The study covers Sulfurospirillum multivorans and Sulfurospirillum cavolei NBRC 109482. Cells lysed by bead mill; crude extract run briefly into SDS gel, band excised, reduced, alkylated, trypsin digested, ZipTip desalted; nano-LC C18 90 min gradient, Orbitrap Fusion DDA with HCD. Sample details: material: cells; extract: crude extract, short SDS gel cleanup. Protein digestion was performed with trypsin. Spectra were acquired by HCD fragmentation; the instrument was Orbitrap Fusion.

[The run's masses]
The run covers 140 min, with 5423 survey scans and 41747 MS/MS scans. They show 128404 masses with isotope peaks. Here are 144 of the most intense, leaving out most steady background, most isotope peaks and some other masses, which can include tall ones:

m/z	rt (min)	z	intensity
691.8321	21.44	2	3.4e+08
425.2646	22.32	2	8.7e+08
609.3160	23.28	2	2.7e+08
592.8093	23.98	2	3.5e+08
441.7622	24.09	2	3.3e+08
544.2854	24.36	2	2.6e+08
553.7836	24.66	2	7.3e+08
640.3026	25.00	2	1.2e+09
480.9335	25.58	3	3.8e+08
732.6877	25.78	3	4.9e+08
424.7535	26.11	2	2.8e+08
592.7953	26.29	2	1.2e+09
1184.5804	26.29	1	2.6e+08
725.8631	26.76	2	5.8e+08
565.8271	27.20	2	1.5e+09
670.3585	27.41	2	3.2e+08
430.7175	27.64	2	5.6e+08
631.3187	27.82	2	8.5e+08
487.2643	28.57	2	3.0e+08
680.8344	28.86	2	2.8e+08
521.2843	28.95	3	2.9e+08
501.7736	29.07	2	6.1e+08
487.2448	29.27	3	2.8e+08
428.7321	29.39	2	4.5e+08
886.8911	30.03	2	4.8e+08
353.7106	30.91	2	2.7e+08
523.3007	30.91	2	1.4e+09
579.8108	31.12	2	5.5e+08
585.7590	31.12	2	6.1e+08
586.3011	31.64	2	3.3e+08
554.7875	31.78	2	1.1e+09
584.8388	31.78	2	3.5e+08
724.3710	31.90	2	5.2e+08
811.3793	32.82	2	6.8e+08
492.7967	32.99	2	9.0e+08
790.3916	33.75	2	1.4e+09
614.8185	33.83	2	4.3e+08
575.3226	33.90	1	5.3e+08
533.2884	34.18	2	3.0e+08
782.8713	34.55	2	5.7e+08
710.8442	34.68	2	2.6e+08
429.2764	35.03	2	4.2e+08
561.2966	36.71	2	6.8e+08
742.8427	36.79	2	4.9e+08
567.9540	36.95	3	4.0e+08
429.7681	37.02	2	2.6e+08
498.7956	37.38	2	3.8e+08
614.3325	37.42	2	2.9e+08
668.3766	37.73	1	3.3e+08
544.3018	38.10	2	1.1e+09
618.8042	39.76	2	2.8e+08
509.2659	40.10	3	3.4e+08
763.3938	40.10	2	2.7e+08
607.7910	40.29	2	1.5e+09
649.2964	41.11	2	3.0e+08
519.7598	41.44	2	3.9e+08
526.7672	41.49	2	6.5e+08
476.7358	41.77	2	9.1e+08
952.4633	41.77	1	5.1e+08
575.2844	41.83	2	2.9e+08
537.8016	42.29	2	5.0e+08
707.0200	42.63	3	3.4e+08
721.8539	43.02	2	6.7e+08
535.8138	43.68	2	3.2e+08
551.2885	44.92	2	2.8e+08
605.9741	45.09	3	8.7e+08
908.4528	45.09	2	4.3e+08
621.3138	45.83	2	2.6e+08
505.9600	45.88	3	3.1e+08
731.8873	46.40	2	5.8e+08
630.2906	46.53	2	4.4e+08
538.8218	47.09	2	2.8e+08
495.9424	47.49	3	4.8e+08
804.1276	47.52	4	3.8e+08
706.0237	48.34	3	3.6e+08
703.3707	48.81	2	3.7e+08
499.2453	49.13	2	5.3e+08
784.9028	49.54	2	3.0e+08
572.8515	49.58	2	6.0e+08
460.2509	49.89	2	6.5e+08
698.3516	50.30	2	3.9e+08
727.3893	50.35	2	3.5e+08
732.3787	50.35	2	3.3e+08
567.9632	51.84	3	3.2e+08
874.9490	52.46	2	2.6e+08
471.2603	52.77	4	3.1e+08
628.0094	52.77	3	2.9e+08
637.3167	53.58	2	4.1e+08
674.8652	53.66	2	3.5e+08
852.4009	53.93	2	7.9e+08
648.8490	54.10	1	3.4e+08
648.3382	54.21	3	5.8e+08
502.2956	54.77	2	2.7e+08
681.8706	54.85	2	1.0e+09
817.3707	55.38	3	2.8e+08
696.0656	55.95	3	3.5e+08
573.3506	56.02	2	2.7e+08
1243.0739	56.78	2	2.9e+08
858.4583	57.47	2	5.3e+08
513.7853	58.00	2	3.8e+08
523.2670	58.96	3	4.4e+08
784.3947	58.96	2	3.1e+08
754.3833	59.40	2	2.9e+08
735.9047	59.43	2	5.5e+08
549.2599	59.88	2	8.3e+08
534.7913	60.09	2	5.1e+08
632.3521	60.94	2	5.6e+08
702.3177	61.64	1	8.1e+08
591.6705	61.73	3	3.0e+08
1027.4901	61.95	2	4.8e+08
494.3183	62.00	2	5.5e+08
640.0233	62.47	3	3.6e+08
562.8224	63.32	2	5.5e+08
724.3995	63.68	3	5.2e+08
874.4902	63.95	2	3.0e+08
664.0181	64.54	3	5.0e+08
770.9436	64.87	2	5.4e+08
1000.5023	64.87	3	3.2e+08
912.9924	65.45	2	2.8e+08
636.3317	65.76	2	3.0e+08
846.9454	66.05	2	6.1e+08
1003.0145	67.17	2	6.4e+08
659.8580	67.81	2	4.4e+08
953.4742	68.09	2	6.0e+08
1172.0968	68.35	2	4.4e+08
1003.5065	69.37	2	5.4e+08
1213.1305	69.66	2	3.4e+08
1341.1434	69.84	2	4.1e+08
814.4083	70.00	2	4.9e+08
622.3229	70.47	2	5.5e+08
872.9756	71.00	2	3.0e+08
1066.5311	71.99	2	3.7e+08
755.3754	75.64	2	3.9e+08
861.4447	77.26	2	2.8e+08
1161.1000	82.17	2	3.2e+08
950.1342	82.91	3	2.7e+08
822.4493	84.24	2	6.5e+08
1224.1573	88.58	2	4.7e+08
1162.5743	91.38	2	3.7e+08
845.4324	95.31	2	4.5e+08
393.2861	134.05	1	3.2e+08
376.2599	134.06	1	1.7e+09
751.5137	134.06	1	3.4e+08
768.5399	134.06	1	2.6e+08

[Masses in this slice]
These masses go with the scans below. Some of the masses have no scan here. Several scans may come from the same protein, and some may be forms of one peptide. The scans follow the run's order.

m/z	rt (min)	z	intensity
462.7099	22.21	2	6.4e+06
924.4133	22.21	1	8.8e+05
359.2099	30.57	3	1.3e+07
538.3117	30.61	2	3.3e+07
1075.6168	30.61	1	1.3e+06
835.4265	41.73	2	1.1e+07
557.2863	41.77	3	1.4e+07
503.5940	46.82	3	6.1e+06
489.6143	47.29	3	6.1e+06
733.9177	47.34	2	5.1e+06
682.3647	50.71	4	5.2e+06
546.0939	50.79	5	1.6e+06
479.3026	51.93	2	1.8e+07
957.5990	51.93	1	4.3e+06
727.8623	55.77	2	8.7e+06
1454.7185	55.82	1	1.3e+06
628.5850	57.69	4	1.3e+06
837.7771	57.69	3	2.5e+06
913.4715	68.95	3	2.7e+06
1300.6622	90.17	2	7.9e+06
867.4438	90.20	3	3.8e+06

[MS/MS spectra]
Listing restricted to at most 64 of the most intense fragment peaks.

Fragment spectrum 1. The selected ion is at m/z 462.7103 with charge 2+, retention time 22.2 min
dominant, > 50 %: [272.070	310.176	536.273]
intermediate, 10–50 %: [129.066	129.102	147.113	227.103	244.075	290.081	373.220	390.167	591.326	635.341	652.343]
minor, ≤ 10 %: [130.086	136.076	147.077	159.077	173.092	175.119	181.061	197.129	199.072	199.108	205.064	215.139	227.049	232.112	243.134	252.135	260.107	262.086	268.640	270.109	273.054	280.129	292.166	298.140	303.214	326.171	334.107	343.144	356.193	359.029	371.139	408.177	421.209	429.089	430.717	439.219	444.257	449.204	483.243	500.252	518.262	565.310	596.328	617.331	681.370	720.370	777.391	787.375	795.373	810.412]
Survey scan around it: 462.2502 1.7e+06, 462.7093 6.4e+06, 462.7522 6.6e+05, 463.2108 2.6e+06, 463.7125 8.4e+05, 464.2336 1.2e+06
What it could be:
* EC[+57.0215]VPEYK [confident, 99%]
Peak assignments:
129.102 → y1-H2O
130.086 → y1-NH3
136.076 → imm. Y
147.113 → y1
197.129 → int(VP)
199.108 → int(PE-CO)
227.103 → int(PE)
232.112 → int(C[+57.0215]V-CO)
260.107 → int(C[+57.0215]V)
262.086 → a2
268.640 → y4^2+
272.070 → b2-H2O
290.081 → b2
292.166 → y2-H2O
310.176 → y2
326.171 → int(VPE)
371.139 → b3-H2O
390.167 → int(PEY)
421.209 → y3-H2O
439.219 → y3
518.262 → y4-H2O
536.273 → y4
617.331 → y5-H2O
635.341 → y5
795.373 → y6

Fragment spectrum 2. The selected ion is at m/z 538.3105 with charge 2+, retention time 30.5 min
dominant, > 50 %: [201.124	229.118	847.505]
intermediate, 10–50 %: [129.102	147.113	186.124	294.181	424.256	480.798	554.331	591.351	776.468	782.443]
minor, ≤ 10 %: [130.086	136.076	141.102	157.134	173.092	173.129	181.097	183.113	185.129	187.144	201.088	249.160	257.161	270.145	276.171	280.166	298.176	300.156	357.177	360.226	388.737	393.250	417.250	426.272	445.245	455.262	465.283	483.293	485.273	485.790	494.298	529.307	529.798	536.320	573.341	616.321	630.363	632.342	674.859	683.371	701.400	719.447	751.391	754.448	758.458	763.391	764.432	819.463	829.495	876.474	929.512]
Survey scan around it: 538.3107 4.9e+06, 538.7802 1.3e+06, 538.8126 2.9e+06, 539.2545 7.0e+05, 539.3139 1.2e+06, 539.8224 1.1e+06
What it could be:
* DLAGKPTVFK [confident, 99%]
Peak assignments:
129.102 → y1-H2O
130.086 → y1-NH3
147.113 → y1
157.134 → int(LA-CO)
185.129 → int(LA)
186.124 → int(GK)
201.124 → a2
229.118 → b2
257.161 → int(AGK)
276.171 → y2-H2O
280.166 → int(PTV-H2O)
294.181 → y2
298.176 → int(PTV)
300.156 → b3
357.177 → b4
360.226 → y6^2+
388.737 → y7^2+
393.250 → y3
424.256 → y8^2+
426.272 → int(KPTV)
445.245 → int(PTVF)
480.798 → y9^2+
485.273 → b5
494.298 → y4
529.307 → prec-H2O^2+
529.798 → prec-NH3^2+
573.341 → y5-H2O
591.351 → y5
683.371 → b7
719.447 → y6
754.448 → a8
758.458 → y7-H2O
764.432 → b8-H2O
776.468 → y7
782.443 → b8
829.495 → y8-H2O
847.505 → y8
929.512 → b9

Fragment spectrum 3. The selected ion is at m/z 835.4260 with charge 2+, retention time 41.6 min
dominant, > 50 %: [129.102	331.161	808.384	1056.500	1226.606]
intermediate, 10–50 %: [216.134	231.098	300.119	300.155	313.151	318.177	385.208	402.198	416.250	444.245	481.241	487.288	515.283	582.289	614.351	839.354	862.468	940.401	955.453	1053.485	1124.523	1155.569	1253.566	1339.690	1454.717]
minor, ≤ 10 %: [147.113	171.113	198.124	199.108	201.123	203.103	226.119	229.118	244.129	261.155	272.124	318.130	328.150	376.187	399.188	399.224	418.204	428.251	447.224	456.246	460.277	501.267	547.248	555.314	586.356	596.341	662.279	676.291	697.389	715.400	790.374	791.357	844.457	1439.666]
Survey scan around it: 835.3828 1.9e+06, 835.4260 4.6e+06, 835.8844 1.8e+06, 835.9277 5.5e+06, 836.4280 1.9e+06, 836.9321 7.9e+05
What it could be:
* SKDIAVTFPETYGNK [confident, 99%]
Peak assignments:
129.102 → y1-H2O
147.113 → y1
171.113 → int(AV)
198.124 → b2-H2O
199.108 → b2-NH3
201.123 → int(VT)
216.134 → b2
229.118 → int(DI)
244.129 → y2-NH3
261.155 → y2
300.155 → int(DIA)
313.151 → b3-H2O
318.177 → y3
328.150 → int(PET)
331.161 → b3
399.224 → int(DIAV)
416.250 → a4
428.251 → int(KDIA)
444.245 → b4
481.241 → y4
487.288 → a5
515.283 → b5
582.289 → y5
586.356 → a6
596.341 → b6-H2O
614.351 → b6
662.279 → int(PETYGN)
697.389 → b7-H2O
715.400 → b7
790.374 → y7-H2O
791.357 → y7-NH3
808.384 → y7
844.457 → b8-H2O
862.468 → b8
955.453 → y8
1056.500 → y9
1155.569 → y10
1226.606 → y11
1339.690 → y12
1454.717 → y13
Probably co-isolated: TESVEALTYEEQRD, charge 2, m/z 835.38; its peaks: b2 231.098, b3 318.130, y3 418.204, y4 547.248, y5 676.291, y6 839.354, y7 940.401, y8 1053.485, y9 1124.523, y10 1253.566, y12 1439.666

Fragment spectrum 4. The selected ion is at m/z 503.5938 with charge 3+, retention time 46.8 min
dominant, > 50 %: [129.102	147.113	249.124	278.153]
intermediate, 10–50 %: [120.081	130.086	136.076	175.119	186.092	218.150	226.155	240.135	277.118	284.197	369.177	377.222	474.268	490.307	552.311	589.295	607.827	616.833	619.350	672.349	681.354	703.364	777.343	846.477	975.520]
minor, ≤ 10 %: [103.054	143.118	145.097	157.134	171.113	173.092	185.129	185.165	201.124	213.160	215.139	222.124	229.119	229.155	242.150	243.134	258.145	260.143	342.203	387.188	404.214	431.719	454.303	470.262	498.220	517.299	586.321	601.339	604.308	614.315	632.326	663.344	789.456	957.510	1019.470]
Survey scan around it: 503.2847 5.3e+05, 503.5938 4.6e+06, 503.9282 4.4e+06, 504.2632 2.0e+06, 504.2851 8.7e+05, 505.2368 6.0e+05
What it could be:
* FEEKEGGLELVMK [confident, 99%]
Peak assignments:
120.081 → imm. F
129.102 → y1-H2O
130.086 → y1-NH3
143.118 → int(GL-CO)
147.113 → y1
171.113 → int(GL)
185.165 → int(LV-CO)
213.160 → int(LV)
215.139 → int(LE-CO)
240.135 → int(EK-H2O)
243.134 → int(LE)
249.124 → a2
258.145 → int(EK)
260.143 → y2-H2O
277.118 → b2
278.153 → y2
342.203 → int(ELV)
369.177 → int(EEK-H2O)
377.222 → y3
387.188 → int(EEK)
490.307 → y4
552.311 → y10^2+
601.339 → y5-H2O
607.827 → y11-H2O^2+
616.833 → y11^2+
619.350 → y5
672.349 → y12-H2O^2+
681.354 → y12^2+
777.343 → b7
789.456 → y7
846.477 → y8
957.510 → y9-H2O
975.520 → y9
1019.470 → b9

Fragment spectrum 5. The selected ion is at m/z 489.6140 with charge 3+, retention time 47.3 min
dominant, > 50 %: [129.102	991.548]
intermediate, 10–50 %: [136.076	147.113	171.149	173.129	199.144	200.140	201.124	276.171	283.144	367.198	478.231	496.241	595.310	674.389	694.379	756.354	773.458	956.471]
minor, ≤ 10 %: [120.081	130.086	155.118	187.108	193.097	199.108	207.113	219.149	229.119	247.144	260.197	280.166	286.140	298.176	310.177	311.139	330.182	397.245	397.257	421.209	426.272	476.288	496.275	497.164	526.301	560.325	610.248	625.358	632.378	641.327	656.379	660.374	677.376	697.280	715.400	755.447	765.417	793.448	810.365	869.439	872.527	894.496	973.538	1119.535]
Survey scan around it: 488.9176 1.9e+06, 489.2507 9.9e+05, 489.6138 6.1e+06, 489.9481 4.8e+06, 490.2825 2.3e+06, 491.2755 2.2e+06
What it could be:
* LSFKPTVVVEGYK [confident, 99%]
Peak assignments:
120.081 → imm. F
129.102 → y1-H2O
130.086 → y1-NH3
136.076 → imm. Y
147.113 → y1
173.129 → a2
199.108 → int(PT)
201.124 → b2
229.119 → int(VE)
276.171 → int(FK)
280.166 → int(PTV-H2O)
286.140 → int(VEG)
298.176 → int(PTV)
310.177 → y2
330.182 → b3-H2O
367.198 → y3
397.245 → int(PTVV)
426.272 → int(KPTV)
476.288 → b4
478.231 → y4-H2O
496.241 → y4
496.275 → y9^2+
560.325 → y10^2+
595.310 → y5
625.358 → int(PTVVVE)
656.379 → b6-H2O
674.389 → b6
677.376 → y12^2+
694.379 → y6
755.447 → b7-H2O
773.458 → b7
793.448 → y7
872.527 → b8
894.496 → y8
973.538 → y9-H2O
991.548 → y9
Probably co-isolated: VVFYSLDDEHIK, charge 3, m/z 488.92; its peaks: b2 199.144, y2 260.197, y3 397.257, y4 526.301, y5 641.327, y6 756.354, y7 869.439, y8 956.471, y9 1119.535

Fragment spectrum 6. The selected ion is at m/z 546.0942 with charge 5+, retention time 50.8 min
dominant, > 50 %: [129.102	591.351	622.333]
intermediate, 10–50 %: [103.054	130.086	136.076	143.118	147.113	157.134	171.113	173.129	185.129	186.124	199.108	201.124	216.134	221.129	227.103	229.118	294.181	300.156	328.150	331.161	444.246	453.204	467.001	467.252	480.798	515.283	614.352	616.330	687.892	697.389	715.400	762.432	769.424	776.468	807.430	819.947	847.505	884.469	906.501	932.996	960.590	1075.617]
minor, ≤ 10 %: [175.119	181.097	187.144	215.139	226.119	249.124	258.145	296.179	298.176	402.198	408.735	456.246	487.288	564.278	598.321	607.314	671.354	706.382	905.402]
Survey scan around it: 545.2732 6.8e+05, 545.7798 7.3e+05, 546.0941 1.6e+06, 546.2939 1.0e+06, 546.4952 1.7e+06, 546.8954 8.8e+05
Compared with scan 3, the neutral mass is about 1056.60 Da heavier. Recurring here: that scan's b2, b3, b4, b5, b6, b7 and y1.
What it could be:
* SKDIAVTFPETYGNKDLAGKPTVFK [confident, 99%]
Peak assignments:
129.102 → y1-H2O
130.086 → y1-NH3
136.076 → imm. Y
143.118 → int(AV-CO)
147.113 → y1
157.134 → int(IA-CO)
171.113 → int(AV)
173.129 → int(VT-CO)
185.129 → int(IA)
186.124 → int(GK)
199.108 → b2-NH3
201.124 → int(VT)
216.134 → b2
221.129 → int(TF-CO)
227.103 → int(PE)
229.118 → int(DI)
249.124 → int(TF)
258.145 → b5^2+
294.181 → y2
296.179 → y5^2+
298.176 → int(PTV)
300.156 → int(DIA)
328.150 → int(PET)
331.161 → b3
444.246 → b4
480.798 → y9^2+
487.288 → a5
515.283 → b5
591.351 → y5
614.352 → b6
622.333 → y17^3+
671.354 → y18^3+
687.892 → y13^2+
697.389 → b7-H2O
715.400 → b7
769.424 → y14^2+
776.468 → y7
819.947 → y15^2+
847.505 → y8
884.469 → y16^2+
932.996 → y17^2+
960.590 → y9
1075.617 → y10

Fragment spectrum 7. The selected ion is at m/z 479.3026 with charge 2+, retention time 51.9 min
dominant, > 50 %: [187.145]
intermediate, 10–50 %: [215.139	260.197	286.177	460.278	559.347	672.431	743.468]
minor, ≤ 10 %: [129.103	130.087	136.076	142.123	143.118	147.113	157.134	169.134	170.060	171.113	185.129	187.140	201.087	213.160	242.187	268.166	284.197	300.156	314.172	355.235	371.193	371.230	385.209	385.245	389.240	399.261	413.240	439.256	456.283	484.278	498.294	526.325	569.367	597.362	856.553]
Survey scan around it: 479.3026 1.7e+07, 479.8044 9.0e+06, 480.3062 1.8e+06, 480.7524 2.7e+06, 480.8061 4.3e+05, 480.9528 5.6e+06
What it could be:
* TLALVAELK [confident, 99%]
Peak assignments:
129.103 → y1-H2O
130.087 → y1-NH3
143.118 → int(VA-CO)
147.113 → y1
157.134 → int(LA-CO)
171.113 → int(VA)
185.129 → int(LA)
187.145 → a2
201.087 → int(AE)
213.160 → int(LV)
215.139 → b2
242.187 → y2-H2O
260.197 → y2
268.166 → b3-H2O
284.197 → int(ALV)
286.177 → b3
300.156 → int(VAE)
314.172 → int(AEL)
355.235 → int(ALVA)
371.230 → y3-H2O
389.240 → y3
399.261 → b4
413.240 → int(LVAE)
460.278 → y4
559.347 → y5
569.367 → b6
672.431 → y6
743.468 → y7
856.553 → y8

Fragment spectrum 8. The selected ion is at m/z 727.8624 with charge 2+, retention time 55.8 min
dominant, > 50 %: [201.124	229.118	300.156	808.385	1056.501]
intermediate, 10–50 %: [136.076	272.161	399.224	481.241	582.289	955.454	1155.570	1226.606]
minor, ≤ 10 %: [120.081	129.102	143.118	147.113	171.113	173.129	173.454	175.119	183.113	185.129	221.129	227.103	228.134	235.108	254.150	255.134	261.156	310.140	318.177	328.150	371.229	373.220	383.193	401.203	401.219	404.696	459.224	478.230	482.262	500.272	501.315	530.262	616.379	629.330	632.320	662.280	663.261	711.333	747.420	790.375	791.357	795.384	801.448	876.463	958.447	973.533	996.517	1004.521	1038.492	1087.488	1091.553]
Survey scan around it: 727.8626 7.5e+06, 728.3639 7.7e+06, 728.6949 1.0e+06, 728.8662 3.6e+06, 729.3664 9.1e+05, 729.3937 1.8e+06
Against scan 3, this peptide measures about 215.13 Da lighter. Recurring here: scan 3's y3, y4, y5, y7, y8, y9, y10 and y11. Shifted by that mass: that scan's b4 to 229.118 (b2 here), b5 to 300.156 (b3 here), b6 to 399.224 (b4 here), b7 to 500.272 (b5 here).
What it could be:
* DIAVTFPETYGNK [confident, 99%]
Peak assignments:
120.081 → imm. F
129.102 → y1-H2O
136.076 → imm. Y
143.118 → int(AV-CO)
147.113 → y1
171.113 → int(AV)
185.129 → int(IA)
201.124 → a2
227.103 → int(PE)
229.118 → b2
261.156 → y2
272.161 → a3
300.156 → b3
310.140 → int(PET-H2O)
318.177 → y3
328.150 → int(PET)
371.229 → a4
399.224 → b4
404.696 → y7^2+
478.230 → y8^2+
481.241 → y4
482.262 → b5-H2O
500.272 → b5
582.289 → y5
629.330 → b6-H2O
662.280 → int(PETYGN)
711.333 → y6
790.375 → y7-H2O
791.357 → y7-NH3
808.385 → y7
955.454 → y8
1038.492 → y9-H2O
1056.501 → y9
1155.570 → y10
1226.606 → y11

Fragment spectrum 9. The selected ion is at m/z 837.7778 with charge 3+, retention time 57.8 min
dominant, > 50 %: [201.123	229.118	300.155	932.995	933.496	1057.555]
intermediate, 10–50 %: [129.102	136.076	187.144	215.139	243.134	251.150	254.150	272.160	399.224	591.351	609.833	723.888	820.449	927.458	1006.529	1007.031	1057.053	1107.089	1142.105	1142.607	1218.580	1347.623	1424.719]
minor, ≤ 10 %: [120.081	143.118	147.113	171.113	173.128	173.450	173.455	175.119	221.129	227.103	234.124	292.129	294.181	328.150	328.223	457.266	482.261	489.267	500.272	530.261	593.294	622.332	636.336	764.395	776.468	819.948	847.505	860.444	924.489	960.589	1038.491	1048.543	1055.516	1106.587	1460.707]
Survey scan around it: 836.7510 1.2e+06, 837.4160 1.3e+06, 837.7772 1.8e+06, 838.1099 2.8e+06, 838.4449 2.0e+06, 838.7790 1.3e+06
Relative to scan 6, the neutral mass is about 215.12 Da lighter. Shared peaks include scan 6's y1, y2, y5, y7, y8, y9, y15^2+ and y17^2+. Moved by the same mass: that scan's b4 to 229.118 (b2 here), b5 to 300.155 (b3 here), b6 to 399.224 (b4 here), b7 to 500.272 (b5 here).
What it could be:
* DIAVTFPETYGNKDLAGKPTVFK [confident, 99%]
Peak assignments:
120.081 → imm. F
129.102 → y1-H2O
136.076 → imm. Y
143.118 → int(AV-CO)
147.113 → y1
171.113 → int(AV)
201.123 → a2
227.103 → int(PE)
229.118 → b2
272.160 → a3
294.181 → y2
300.155 → b3
328.150 → int(PET)
399.224 → b4
482.261 → b5-H2O
500.272 → b5
591.351 → y5
776.468 → y7
819.948 → y15^2+
847.505 → y8
924.489 → y17-NH3^2+
932.995 → y17^2+
933.496 → y17^2+ isotope
960.589 → y9
1006.529 → y18^2+
1007.031 → y18^2+ isotope
1048.543 → y19-NH3^2+
1057.053 → y19^2+
1057.555 → y19^2+ isotope
1106.587 → y20^2+
1107.089 → y20^2+ isotope
1142.105 → y21^2+
1142.607 → y21^2+ isotope

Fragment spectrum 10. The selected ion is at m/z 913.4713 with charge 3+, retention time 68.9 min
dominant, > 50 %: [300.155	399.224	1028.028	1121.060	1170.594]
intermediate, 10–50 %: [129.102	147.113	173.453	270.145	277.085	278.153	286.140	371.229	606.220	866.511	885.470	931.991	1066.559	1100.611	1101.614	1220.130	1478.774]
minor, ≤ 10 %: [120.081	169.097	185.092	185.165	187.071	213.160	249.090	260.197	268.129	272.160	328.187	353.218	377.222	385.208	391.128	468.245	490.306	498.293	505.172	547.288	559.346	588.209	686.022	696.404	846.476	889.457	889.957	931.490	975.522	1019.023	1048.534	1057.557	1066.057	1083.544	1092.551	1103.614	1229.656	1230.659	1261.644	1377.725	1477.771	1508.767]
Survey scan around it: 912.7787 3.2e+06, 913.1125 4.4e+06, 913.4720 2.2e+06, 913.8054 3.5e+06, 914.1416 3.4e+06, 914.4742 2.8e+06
Against scan 4, this peptide measures about 1229.63 Da heavier. Recurring here: scan 4's y1, y2, y3, y4, y8 and y9.
What it could be:
* ADLVVGEPSFSKFEEKEGGLELVMK [confident, 99%]
Peak assignments:
120.081 → imm. F
129.102 → y1-H2O
147.113 → y1
185.092 → int(PS)
185.165 → int(LV-CO)
187.071 → b2
213.160 → int(LV)
268.129 → int(VGE-H2O)
272.160 → a3
278.153 → y2
286.140 → int(VGE)
300.155 → b3
328.187 → int(DLV)
371.229 → a4
377.222 → y3
385.208 → int(VVGE)
399.224 → b4
490.306 → y4
498.293 → b5
547.288 → int(PSFSK)
846.476 → y8
975.522 → y9
1019.023 → y18-H2O^2+
1028.028 → y18^2+
1083.544 → y19-H2O^2+
1092.551 → y19^2+
1103.614 → y10
1121.060 → y20^2+
1170.594 → y21^2+
1220.130 → y22^2+
1508.767 → y13
Probably co-isolated: M[+15.9949]ENNTPATPSTVTFESFGLHADILK, charge 3, m/z 912.78; its peaks: y2 260.197, b2 277.085, b3 391.128, b4 505.172, y5 559.346, b5 606.220, y6 696.404, y8 866.511, y10 1100.611, y11 1229.656, y13 1477.771

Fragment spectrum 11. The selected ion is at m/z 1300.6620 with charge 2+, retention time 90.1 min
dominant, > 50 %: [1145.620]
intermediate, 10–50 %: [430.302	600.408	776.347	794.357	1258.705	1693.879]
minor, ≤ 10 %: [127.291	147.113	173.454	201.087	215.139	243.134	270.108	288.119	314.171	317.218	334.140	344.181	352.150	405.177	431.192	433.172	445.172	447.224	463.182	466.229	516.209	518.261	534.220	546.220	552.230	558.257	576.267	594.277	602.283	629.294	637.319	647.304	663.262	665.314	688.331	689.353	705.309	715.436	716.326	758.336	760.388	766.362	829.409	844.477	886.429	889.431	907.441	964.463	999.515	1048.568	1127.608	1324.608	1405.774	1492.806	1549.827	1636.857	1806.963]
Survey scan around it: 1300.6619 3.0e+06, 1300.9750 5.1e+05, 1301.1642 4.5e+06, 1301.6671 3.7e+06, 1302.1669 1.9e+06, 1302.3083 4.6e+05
What it could be:
* AESYTLEIGSGSFIPGFEDGIIGLK [confident, 99%]
Peak assignments:
147.113 → y1
201.087 → b2
215.139 → int(TL)
243.134 → int(LE)
270.108 → b3-H2O
288.119 → b3
317.218 → y3
334.140 → int(GFE)
344.181 → int(TLE)
352.150 → int(SYT)
430.302 → y4
431.192 → int(PGFE)
433.172 → b4-H2O
534.220 → b5-H2O
546.220 → int(PGFED)
552.230 → b5
600.408 → y6
637.319 → a6
647.304 → b6-H2O
665.314 → b6
715.436 → y7
766.362 → a7
776.347 → b7-H2O
794.357 → b7
844.477 → y8
889.431 → b8-H2O
907.441 → b8
964.463 → b9
1048.568 → y10
1127.608 → y11-H2O
1145.620 → y11
1258.705 → y12
1324.608 → b13-H2O
1405.774 → y13
1492.806 → y14
1549.827 → y15
1636.857 → y16
1693.879 → y17
1806.963 → y18

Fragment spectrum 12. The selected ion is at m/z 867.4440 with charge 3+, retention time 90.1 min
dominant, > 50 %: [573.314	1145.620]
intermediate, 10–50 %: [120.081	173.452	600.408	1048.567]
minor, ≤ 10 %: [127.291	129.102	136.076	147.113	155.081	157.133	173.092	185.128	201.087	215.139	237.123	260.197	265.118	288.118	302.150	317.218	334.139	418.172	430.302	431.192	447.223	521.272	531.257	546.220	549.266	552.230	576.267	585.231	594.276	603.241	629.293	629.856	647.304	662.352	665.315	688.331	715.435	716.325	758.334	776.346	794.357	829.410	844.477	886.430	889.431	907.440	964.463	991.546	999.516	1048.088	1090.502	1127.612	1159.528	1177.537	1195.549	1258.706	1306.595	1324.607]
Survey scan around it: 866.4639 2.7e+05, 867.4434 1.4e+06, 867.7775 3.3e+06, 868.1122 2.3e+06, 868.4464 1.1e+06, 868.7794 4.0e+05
The same neutral mass as scan 11, at another charge and at about the same time. The peaks in common include that scan's y3, y4, y6, y7, y8, y10, y11 and y12.
What it could be:
* AESYTLEIGSGSFIPGFEDGIIGLK [confident, 99%]
Peak assignments:
120.081 → imm. F
129.102 → y1-H2O
136.076 → imm. Y
147.113 → y1
155.081 → int(PG)
173.092 → a2
201.087 → b2
215.139 → int(TL)
237.123 → int(YT-CO)
260.197 → y2
265.118 → int(YT)
288.118 → b3
302.150 → int(PGF)
317.218 → y3
334.139 → int(GFE)
430.302 → y4
431.192 → int(PGFE)
546.220 → int(PGFED)
552.230 → b5
573.314 → y11^2+
600.408 → y6
603.241 → int(PGFEDG)
629.856 → y12^2+
647.304 → b6-H2O
665.315 → b6
715.435 → y7
776.346 → b7-H2O
794.357 → b7
844.477 → y8
889.431 → b8-H2O
907.440 → b8
964.463 → b9
991.546 → y9
1048.567 → y10
1090.502 → b11-H2O
1127.612 → y11-H2O
1145.620 → y11
1177.537 → b12-H2O
1195.549 → b12
1258.706 → y12
1324.607 → b13-H2O

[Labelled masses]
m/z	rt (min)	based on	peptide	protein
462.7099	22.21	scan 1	EC[+57.0215]VPEYK	tig
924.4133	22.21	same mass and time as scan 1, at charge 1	EC[+57.0215]VPEYK	tig
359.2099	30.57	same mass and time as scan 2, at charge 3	DLAGKPTVFK	tig
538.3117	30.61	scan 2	DLAGKPTVFK	tig
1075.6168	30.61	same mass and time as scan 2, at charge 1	DLAGKPTVFK	tig
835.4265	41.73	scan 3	SKDIAVTFPETYGNK	tig
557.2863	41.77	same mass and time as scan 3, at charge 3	SKDIAVTFPETYGNK	tig
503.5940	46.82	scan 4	FEEKEGGLELVMK	tig
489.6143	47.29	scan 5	LSFKPTVVVEGYK	tig
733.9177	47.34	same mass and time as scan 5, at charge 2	LSFKPTVVVEGYK	tig
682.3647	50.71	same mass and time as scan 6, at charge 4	SKDIAVTFPETYGNKDLAGKPTVFK	tig
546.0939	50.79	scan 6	SKDIAVTFPETYGNKDLAGKPTVFK	tig
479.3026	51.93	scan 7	TLALVAELK	tig
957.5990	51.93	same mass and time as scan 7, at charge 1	TLALVAELK	tig
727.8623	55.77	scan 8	DIAVTFPETYGNK	tig
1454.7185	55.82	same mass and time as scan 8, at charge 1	DIAVTFPETYGNK	tig
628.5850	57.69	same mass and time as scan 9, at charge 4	DIAVTFPETYGNKDLAGKPTVFK	tig
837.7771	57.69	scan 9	DIAVTFPETYGNKDLAGKPTVFK	tig
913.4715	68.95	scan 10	ADLVVGEPSFSKFEEKEGGLELVMK	tig
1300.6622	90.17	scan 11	AESYTLEIGSGSFIPGFEDGIIGLK	tig
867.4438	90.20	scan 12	AESYTLEIGSGSFIPGFEDGIIGLK	tig

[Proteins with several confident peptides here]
- Scans 1, 2, 3, 4, 5, 6, 7, 8, 9, 10, 11 and 12: 11 peptides of Trigger factor (tig, A0AA86APX4). These scans cover residues 86-130, 146-154, 186-210 and 215-239 of its 432 residues.